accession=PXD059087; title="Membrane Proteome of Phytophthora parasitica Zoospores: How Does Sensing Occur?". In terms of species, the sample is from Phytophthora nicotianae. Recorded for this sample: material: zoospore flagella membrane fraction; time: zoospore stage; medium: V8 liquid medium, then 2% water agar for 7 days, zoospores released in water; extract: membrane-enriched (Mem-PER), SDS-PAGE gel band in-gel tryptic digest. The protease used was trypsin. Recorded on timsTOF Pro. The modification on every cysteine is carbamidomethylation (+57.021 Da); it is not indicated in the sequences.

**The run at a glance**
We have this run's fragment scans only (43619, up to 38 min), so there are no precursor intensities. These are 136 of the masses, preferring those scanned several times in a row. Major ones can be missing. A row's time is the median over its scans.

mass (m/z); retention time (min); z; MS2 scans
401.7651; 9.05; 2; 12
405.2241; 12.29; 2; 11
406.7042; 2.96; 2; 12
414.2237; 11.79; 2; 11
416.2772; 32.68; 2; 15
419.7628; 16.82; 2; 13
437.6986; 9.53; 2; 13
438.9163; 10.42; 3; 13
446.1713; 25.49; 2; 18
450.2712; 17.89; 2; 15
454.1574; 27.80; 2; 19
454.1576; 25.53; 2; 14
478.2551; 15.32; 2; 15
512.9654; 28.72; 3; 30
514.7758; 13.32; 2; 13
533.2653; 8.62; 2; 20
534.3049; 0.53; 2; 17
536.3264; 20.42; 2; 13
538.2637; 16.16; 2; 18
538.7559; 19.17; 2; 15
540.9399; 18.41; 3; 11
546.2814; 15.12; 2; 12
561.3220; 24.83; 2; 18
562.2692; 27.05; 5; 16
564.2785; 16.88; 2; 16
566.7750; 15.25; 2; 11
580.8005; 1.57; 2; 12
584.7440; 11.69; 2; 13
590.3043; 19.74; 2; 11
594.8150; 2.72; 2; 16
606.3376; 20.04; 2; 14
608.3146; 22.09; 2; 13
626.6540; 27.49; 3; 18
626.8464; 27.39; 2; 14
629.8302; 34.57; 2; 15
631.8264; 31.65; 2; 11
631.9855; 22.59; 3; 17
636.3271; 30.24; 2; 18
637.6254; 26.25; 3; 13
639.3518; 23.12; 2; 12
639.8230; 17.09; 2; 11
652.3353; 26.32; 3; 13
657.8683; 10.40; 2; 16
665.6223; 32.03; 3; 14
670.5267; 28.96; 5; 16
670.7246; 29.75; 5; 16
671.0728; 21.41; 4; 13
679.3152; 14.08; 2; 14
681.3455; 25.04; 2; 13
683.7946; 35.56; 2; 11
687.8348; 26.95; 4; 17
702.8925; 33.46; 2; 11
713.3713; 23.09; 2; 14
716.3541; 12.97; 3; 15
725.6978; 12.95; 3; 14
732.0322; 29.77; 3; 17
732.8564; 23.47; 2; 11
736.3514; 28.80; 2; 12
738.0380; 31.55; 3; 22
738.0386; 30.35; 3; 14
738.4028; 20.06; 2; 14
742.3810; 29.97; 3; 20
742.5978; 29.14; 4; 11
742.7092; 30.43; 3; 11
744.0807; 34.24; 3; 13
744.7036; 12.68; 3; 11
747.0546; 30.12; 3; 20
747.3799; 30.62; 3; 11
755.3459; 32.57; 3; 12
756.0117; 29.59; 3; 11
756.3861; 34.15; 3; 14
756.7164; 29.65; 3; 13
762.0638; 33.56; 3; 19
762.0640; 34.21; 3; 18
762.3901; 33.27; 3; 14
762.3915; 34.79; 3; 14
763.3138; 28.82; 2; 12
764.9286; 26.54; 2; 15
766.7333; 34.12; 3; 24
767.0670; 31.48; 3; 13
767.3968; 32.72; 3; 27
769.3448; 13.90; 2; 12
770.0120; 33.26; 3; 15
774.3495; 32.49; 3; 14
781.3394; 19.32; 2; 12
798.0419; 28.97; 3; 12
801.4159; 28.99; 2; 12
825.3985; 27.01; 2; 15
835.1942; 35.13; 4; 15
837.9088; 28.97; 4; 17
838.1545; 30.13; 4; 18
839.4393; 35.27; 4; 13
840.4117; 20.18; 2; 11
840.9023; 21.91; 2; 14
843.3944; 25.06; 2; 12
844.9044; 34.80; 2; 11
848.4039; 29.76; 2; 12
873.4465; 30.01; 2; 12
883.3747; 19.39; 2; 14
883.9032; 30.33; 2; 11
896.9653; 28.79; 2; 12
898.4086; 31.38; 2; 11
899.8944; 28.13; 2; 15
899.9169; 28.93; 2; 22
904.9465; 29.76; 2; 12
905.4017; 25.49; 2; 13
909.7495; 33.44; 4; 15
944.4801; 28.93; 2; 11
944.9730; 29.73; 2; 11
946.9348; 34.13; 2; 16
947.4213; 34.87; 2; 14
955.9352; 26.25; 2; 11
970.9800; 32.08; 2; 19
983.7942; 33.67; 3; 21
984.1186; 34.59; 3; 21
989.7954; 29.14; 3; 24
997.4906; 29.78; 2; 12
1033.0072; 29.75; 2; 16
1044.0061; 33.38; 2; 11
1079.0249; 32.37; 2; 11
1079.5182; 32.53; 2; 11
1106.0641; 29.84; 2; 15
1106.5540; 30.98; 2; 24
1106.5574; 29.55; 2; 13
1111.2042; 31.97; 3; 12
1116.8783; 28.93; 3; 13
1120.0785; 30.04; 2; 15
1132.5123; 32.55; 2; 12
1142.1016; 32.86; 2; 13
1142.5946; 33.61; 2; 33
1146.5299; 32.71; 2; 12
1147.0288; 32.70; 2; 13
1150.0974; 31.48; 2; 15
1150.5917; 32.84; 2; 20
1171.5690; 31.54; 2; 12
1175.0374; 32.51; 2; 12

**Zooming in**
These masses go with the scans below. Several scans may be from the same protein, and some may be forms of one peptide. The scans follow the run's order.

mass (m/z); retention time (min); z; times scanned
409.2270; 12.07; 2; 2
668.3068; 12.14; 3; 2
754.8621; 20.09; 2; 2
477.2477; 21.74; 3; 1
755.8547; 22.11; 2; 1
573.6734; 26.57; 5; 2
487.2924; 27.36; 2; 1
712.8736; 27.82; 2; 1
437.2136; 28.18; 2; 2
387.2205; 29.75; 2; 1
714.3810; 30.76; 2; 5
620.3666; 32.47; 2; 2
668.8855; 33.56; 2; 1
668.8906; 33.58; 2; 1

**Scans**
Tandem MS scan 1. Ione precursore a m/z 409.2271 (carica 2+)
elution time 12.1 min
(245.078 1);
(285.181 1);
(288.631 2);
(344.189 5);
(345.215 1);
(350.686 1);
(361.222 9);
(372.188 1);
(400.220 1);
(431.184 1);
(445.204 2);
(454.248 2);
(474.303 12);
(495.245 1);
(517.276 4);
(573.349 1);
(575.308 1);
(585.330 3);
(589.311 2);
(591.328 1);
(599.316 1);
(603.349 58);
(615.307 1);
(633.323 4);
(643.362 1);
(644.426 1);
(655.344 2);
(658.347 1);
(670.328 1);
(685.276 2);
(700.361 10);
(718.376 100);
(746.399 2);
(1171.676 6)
Fragment matches:
m/z 361.222: y3 +SVR
m/z 474.303: y4 +L
m/z 603.349: y5 +E
m/z 718.376: y6 +D
m/z 344.189: y3-17
m/z 585.330: y5-18
m/z 700.361: y6-18
m/z 350.686: y6-18^2
m/z 400.220: precursor-18^2
m/z 245.078: internal-DE
Top candidate: VDELSVR
Conf.: 98%
Close rivals: -
From: Cation-transporting P-type ATPase N-terminal domain-containing protein (L917_19802, W2K3C8)

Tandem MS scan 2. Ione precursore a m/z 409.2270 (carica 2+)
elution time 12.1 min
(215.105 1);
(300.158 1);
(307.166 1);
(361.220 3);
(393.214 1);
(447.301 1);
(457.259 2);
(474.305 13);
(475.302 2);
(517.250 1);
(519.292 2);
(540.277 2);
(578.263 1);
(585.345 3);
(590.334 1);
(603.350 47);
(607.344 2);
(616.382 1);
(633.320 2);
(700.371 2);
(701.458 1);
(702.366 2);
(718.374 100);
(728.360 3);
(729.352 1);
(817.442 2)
The same precursor as scan 1 and at about the same time. The peaks in common include scan 1's y3, y4, y5 and y6.
Fragment matches:
m/z 361.220: y3 +SVR
m/z 474.305: y4 +L
m/z 603.350: y5 +E
m/z 718.374: y6 +D
m/z 215.105: b2 +VD
m/z 585.345: y5-18
m/z 700.371: y6-18
m/z 817.442: precursor
Top candidate: VDELSVR
Conf.: 98%
Close rivals: -
From: Cation-transporting P-type ATPase N-terminal domain-containing protein (L917_19802, W2K3C8)

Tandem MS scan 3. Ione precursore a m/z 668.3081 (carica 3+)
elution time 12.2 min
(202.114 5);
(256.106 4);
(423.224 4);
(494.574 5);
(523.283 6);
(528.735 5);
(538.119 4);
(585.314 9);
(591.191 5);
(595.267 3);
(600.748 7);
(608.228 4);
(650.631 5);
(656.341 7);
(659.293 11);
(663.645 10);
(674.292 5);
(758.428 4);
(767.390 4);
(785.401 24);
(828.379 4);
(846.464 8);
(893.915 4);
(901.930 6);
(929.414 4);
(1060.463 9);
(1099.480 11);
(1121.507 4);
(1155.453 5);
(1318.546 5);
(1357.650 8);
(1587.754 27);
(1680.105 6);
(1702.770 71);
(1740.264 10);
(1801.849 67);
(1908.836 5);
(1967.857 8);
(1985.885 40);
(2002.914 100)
Fragment matches:
m/z 585.314: y5
m/z 785.401: y7 +EA
m/z 1357.650: y12
m/z 1587.754: y14 +ET
m/z 1702.770: y15 +D
m/z 1801.849: y16 +V
m/z 674.292: b12^2
m/z 767.390: y7-18
m/z 2002.914: precursor
Top candidate: SNVDETREDTAEAGMHLK
Conf.: 90%
Close rivals: -
From: Vesicle transport through interaction with t-SNAREs 1A (AM587_10003074, W2FXH8)

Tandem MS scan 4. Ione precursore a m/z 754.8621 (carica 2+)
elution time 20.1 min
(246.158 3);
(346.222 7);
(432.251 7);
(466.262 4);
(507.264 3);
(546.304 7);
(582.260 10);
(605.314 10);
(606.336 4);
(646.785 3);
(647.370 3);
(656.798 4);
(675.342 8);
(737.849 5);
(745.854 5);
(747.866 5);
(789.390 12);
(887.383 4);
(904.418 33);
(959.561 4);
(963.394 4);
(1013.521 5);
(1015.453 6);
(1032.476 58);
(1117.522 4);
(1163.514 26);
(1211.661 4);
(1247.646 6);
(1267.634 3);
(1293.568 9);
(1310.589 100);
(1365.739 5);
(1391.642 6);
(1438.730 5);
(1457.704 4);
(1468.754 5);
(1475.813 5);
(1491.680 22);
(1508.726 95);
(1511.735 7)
Fragment matches:
m/z 246.158: y2 +AR
m/z 432.251: y4 +SV
m/z 546.304: y5 +N
m/z 675.342: y6 +E
m/z 789.390: y7 +N
m/z 904.418: y8 +D
m/z 1032.476: y9 +Q
m/z 1163.514: y10 +M
m/z 582.260: y10^2
m/z 1310.589: y11 +F
m/z 605.314: b5
m/z 887.383: y8-17
m/z 1015.453: y9-17
m/z 1293.568: y11-17
m/z 646.785: y11-18^2
m/z 1391.642: y12-18
m/z 745.854: precursor-18^2
m/z 1508.726: precursor
Top candidate: VVFMQDNENSVAR
Conf.: 99%
Close rivals: -
From: Mitochondrial Carrier (MC) Family (AM587_10014640, A0A0W8DGD2)

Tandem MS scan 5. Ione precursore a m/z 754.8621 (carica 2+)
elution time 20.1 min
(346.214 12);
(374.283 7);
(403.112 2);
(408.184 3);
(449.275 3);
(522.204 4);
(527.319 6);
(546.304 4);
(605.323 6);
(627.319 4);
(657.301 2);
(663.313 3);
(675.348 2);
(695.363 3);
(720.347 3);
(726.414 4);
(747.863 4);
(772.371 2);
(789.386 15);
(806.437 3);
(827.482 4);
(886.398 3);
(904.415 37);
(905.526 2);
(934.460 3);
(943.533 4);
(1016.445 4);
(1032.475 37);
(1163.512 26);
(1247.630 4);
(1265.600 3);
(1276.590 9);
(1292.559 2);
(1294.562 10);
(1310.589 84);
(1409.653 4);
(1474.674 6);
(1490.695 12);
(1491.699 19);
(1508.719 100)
Same precursor as scan 4 and at about the same time. Recurring here: that scan's b5, y5, y6, y7, y8, y9, y10 and y11.
Fragment matches:
m/z 546.304: y5
m/z 675.348: y6 +E
m/z 789.386: y7 +N
m/z 904.415: y8 +D
m/z 1032.475: y9 +Q
m/z 1163.512: y10 +M
m/z 1310.589: y11 +F
m/z 1409.653: y12 +V
m/z 346.214: b3 +VVF
m/z 605.323: b5 +MQ
m/z 720.347: b6 +D
m/z 772.371: y7-17
m/z 886.398: y8-18
m/z 1292.559: y11-18
m/z 1508.719: precursor
m/z 522.204: internal-FMQD
Top candidate: VVFMQDNENSVAR
Conf.: 99%
Close rivals: -
From: Mitochondrial Carrier (MC) Family (AM587_10014640, A0A0W8DGD2)

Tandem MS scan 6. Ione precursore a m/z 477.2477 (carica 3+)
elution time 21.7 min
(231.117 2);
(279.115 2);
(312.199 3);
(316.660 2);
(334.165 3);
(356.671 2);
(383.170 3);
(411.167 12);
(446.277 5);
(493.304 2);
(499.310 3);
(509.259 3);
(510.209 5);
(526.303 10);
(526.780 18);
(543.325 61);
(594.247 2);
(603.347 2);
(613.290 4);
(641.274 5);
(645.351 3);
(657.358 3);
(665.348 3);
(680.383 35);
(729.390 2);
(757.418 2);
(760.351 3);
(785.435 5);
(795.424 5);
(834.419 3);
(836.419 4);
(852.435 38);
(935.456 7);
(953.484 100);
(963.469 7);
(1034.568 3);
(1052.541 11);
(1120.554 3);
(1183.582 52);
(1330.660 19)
Fragment matches:
m/z 446.277: y4
m/z 543.325: y5 +P
m/z 680.383: y6 +H
m/z 795.424: y7 +D
m/z 852.435: y8 +G
m/z 953.484: y9 +T
m/z 1052.541: y10 +V
m/z 526.780: y10^2
m/z 1183.582: y11 +M
m/z 1330.660: y12 +F
m/z 526.303: y5-17
m/z 834.419: y8-18
m/z 935.456: y9-18
m/z 231.117: internal-MV
m/z 279.115: internal-FM
Top candidate: VFMVTGDHPLTGR
Conf.: 99%
Close rivals: -
From: Cation-transporting P-type ATPase N-terminal domain-containing protein (L917_19802, W2K3C8)

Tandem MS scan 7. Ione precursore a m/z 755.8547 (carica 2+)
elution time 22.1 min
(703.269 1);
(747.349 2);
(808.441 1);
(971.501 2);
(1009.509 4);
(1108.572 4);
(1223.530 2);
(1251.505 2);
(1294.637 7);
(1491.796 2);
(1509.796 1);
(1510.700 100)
Fragment matches:
m/z 808.441: y6
m/z 971.501: y7 +Y
m/z 1108.572: y8 +H
m/z 1294.637: y10 +GE
m/z 703.269: b6
m/z 1251.505: b10
m/z 747.349: precursor-17^2
m/z 1510.700: precursor
Top candidate: SEGEHYWQAYIK
Conf.: 90%
Close rivals: -
From: Cation-transporting P-type ATPase N-terminal domain-containing protein (L917_19802, W2K3C8)

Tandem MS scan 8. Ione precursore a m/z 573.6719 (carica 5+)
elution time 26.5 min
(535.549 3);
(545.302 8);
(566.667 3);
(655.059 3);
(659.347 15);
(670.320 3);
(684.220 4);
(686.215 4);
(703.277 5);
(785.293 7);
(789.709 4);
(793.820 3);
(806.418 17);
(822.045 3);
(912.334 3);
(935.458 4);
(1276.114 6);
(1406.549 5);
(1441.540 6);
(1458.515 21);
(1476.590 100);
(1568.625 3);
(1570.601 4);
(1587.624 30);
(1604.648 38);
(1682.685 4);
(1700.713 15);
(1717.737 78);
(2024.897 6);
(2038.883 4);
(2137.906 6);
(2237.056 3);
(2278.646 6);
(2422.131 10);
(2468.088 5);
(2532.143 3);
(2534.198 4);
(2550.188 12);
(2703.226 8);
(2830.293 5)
Fragment matches: nothing assigned
Top candidate: none found

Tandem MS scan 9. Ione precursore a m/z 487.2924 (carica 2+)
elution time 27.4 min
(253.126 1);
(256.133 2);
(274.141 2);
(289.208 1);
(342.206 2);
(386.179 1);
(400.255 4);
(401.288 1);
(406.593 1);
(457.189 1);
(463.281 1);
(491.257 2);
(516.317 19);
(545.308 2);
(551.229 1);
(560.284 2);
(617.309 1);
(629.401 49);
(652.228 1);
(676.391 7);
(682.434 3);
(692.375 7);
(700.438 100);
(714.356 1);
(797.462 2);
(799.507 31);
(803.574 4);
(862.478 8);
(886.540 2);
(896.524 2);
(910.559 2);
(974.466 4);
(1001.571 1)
Fragment matches:
m/z 401.288: y3 +IIR
m/z 516.317: y4 +D
m/z 629.401: y5 +L
m/z 700.438: y6 +A
m/z 799.507: y7 +V
m/z 400.255: y7^2
m/z 886.540: y8 +S
m/z 274.141: b3 +SSV
m/z 682.434: y6-18
m/z 342.206: y6-17^2
m/z 256.133: b3-18
Top candidate: SSVALDIIR
Conf.: 99%
Close rivals: -
From: Cation-transporting P-type ATPase N-terminal domain-containing protein (L917_19802, W2K3C8)

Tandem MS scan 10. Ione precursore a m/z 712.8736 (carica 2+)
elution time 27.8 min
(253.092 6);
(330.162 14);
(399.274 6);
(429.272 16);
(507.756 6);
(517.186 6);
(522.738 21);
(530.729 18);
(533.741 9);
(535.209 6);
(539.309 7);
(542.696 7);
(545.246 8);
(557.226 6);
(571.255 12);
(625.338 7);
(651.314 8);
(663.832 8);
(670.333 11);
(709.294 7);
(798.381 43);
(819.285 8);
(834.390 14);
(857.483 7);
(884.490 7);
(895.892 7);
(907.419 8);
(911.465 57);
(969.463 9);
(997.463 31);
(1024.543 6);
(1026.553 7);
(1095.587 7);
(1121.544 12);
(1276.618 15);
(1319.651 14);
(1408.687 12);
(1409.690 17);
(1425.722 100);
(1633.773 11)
Fragment matches:
m/z 557.226: y5
m/z 798.381: y7 +QL
m/z 911.465: y8 +I
m/z 1024.543: y9 +L
m/z 1095.587: y10 +A
m/z 330.162: b3 +TEV
Top candidate: TEVALIQLQHDSA
Conf.: 90%
Close rivals: -
From: Piwi domain-containing protein (AM587_10015343, A0A0W8CA10)

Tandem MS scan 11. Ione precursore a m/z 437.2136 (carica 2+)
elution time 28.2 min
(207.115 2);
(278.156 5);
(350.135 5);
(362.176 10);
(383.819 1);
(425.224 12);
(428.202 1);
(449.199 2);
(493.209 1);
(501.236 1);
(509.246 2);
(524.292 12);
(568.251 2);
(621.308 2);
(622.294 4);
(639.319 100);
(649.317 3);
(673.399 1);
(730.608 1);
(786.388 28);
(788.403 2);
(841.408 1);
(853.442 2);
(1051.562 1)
Fragment matches:
m/z 278.156: y2 +MK
m/z 425.224: y3 +F
m/z 524.292: y4 +V
m/z 639.319: y5 +D
m/z 786.388: y6 +F
m/z 350.135: b3 +SFD
m/z 449.199: b4 +V
m/z 621.308: y5-18
m/z 622.294: y5-17
m/z 207.115: a2
m/z 428.202: precursor-18^2
Top candidate: SFDVFMK
Conf.: 99%
Close rivals: -
From: Cation-transporting P-type ATPase N-terminal domain-containing protein (L917_19802, W2K3C8)

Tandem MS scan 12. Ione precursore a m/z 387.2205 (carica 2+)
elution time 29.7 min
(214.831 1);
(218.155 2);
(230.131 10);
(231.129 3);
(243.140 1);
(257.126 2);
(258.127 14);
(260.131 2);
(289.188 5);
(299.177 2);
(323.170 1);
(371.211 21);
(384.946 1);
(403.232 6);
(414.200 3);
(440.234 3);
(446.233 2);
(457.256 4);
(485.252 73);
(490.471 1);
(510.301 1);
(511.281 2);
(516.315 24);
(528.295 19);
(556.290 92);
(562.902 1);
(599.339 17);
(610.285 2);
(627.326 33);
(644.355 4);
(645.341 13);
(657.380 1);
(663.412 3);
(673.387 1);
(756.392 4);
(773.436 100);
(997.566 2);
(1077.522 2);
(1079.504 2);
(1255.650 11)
Fragment matches: nothing assigned
Top candidate: no peptide assigned

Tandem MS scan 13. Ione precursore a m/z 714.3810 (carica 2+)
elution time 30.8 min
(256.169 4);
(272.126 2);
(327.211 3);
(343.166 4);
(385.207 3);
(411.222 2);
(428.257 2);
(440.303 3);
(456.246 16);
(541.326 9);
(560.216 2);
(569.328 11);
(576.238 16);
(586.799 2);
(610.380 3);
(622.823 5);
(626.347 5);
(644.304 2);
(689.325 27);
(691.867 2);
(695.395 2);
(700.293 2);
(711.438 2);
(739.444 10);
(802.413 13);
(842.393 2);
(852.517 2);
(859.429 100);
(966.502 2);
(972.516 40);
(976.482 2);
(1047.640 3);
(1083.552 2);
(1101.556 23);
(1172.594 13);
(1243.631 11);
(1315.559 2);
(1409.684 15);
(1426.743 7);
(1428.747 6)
Fragment matches:
m/z 576.238: y5
m/z 689.325: y6 +L
m/z 802.413: y7 +L
m/z 859.429: y8 +G
m/z 972.516: y9 +I
m/z 1101.556: y10 +E
m/z 1172.594: y11 +A
m/z 586.799: y11^2
m/z 1243.631: y12 +A
m/z 256.169: b3 +AIA
m/z 456.246: b5 +AE
m/z 569.328: b6 +I
m/z 626.347: b7 +G
m/z 739.444: b8 +L
m/z 852.517: b9 +L
m/z 842.393: y8-17
m/z 1083.552: y10-18
m/z 711.438: a8
m/z 272.126: internal-AAE
m/z 385.207: internal-IAAE
Top candidate: AIAAEIGLLNDDGR
Conf.: 99%
Close rivals: -
From: Cation-transporting P-type ATPase N-terminal domain-containing protein (L917_19802, W2K3C8)

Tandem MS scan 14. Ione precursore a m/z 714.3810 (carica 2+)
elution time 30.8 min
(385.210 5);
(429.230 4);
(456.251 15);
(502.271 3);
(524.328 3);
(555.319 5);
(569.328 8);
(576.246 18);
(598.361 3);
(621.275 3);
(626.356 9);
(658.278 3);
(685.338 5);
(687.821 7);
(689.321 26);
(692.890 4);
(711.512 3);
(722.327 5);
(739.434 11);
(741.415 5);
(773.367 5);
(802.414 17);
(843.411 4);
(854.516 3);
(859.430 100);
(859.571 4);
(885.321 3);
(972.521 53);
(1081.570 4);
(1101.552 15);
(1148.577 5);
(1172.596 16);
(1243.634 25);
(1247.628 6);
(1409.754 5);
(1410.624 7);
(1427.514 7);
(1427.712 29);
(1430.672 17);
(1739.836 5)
Same precursor as scan 13 and at about the same time. Shared peaks include scan 13's y5, y6, y7, y8, y9, y10, y11 and y12.
Fragment matches:
m/z 576.246: y5
m/z 689.321: y6 +L
m/z 802.414: y7 +L
m/z 859.430: y8 +G
m/z 972.521: y9 +I
m/z 1101.552: y10 +E
m/z 1172.596: y11 +A
m/z 1243.634: y12 +A
m/z 456.251: b5
m/z 569.328: b6 +I
m/z 626.356: b7 +G
m/z 739.434: b8 +L
m/z 1081.570: b11 +LND
m/z 598.361: a7
m/z 385.210: internal-IAAE
Top candidate: AIAAEIGLLNDDGR
Conf.: 99%
Close rivals: -
From: Cation-transporting P-type ATPase N-terminal domain-containing protein (L917_19802, W2K3C8)

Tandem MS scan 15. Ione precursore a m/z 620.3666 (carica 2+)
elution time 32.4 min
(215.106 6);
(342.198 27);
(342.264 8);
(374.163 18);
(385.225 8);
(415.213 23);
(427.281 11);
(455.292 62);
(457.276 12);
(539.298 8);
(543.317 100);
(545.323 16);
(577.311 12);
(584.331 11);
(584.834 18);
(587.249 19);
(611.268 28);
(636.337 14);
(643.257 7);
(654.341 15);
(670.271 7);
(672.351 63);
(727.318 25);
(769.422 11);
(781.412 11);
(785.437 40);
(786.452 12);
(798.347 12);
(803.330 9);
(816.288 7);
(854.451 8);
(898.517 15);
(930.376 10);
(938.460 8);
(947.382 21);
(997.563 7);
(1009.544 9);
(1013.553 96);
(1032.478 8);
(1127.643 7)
Fragment matches:
m/z 543.317: y5
m/z 672.351: y6 +E
m/z 785.437: y7 +L
m/z 898.517: y8 +L
m/z 1013.553: y9 +D
m/z 342.198: b3 +ILD
m/z 455.292: b4 +L
m/z 654.341: y6-18
Top candidate: ILDLLEPPTTK
Conf.: 99%
Close rivals: -
From: Cation-transporting P-type ATPase N-terminal domain-containing protein (L917_19802, W2K3C8)

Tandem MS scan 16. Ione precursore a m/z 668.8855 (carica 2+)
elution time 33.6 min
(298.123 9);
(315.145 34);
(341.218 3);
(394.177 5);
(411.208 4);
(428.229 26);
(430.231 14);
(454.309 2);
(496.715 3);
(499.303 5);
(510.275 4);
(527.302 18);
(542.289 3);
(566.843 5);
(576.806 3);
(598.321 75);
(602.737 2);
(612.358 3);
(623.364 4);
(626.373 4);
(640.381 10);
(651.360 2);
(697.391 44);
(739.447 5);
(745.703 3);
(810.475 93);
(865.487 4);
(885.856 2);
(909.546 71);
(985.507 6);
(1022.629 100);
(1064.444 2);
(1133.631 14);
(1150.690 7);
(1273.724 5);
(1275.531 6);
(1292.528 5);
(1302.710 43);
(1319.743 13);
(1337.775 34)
Fragment matches:
m/z 430.231: y4
m/z 598.321: y6 +PA
m/z 697.391: y7 +V
m/z 810.475: y8 +I
m/z 909.546: y9 +V
m/z 1022.629: y10 +L
m/z 1150.690: y11 +Q
m/z 315.145: b2 +WQ
m/z 428.229: b3 +L
m/z 527.302: b4 +V
m/z 640.381: b5 +I
m/z 739.447: b6 +V
m/z 566.843: y11-18^2
m/z 298.123: b2-17
m/z 411.208: b3-17
m/z 510.275: b4-17
m/z 623.364: b5-17
m/z 499.303: a4
m/z 341.218: internal-QLV
Top candidate: WQLVIVPAPGEK
Conf.: 99%
Close rivals: -
From: Cation-transporting P-type ATPase N-terminal domain-containing protein (L917_19802, W2K3C8)

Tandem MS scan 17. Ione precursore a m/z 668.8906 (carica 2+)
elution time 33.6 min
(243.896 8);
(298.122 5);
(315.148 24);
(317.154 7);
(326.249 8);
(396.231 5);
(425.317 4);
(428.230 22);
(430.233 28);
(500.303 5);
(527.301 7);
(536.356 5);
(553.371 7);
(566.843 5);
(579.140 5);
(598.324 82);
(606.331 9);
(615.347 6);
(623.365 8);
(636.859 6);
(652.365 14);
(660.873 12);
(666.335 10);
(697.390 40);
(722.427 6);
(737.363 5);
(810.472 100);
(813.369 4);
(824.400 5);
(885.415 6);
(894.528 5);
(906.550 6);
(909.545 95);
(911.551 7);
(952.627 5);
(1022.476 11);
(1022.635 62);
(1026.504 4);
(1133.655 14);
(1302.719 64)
Same precursor as scan 16 and at about the same time. Shared peaks include that scan's b3, b4, y4, y6, y7, y8, y9 and y10.
Fragment matches:
m/z 430.233: y4
m/z 598.324: y6 +PA
m/z 697.390: y7 +V
m/z 810.472: y8 +I
m/z 909.545: y9 +V
m/z 1022.635: y10 +L
m/z 315.148: b2 +WQ
m/z 428.230: b3 +L
m/z 527.301: b4 +V
m/z 1133.655: y11-17
m/z 566.843: y11-18^2
m/z 298.122: b2-17
m/z 623.365: b5-17
m/z 722.427: b6-17
m/z 425.317: internal-LVIV
Top candidate: WQLVIVPAPGEK
Conf.: 99%
Close rivals: -
From: Cation-transporting P-type ATPase N-terminal domain-containing protein (L917_19802, W2K3C8)

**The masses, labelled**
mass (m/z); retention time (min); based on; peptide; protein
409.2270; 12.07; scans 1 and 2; VDELSVR; Cation-transporting P-type ATPase N-terminal domain-containing protein (W2K3C8)
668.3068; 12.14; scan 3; SNVDETREDTAEAGMHLK; Vesicle transport through interaction with t-SNAREs 1A (W2FXH8)
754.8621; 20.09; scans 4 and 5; VVFMQDNENSVAR; Mitochondrial Carrier (MC) Family (A0A0W8DGD2)
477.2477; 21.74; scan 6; VFMVTGDHPLTGR; Cation-transporting P-type ATPase N-terminal domain-containing protein (W2K3C8)
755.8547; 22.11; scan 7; SEGEHYWQAYIK; Cation-transporting P-type ATPase N-terminal domain-containing protein (W2K3C8)
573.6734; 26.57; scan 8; no label; -
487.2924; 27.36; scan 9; SSVALDIIR; Cation-transporting P-type ATPase N-terminal domain-containing protein (W2K3C8)
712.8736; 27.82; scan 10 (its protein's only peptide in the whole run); TEVALIQLQHDSA; Piwi domain-containing protein (A0A0W8CA10) (rests on one peptide)
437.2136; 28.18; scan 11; SFDVFMK; Cation-transporting P-type ATPase N-terminal domain-containing protein (W2K3C8)
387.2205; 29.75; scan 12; no label; -
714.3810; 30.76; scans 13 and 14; AIAAEIGLLNDDGR; Cation-transporting P-type ATPase N-terminal domain-containing protein (W2K3C8)
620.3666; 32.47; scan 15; ILDLLEPPTTK; Cation-transporting P-type ATPase N-terminal domain-containing protein (W2K3C8)
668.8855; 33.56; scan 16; WQLVIVPAPGEK; Cation-transporting P-type ATPase N-terminal domain-containing protein (W2K3C8)
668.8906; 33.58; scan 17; WQLVIVPAPGEK; Cation-transporting P-type ATPase N-terminal domain-containing protein (W2K3C8)

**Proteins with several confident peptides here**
- Scans 1, 2, 6, 7, 9, 11, 13, 14, 15, 16 and 17: 8 peptides of Cation-transporting P-type ATPase N-terminal domain-containing protein (L917_19802, W2K3C8). These scans cover residues 27-54, 537-548, 553-559 and 661-698 of its 1076 residues.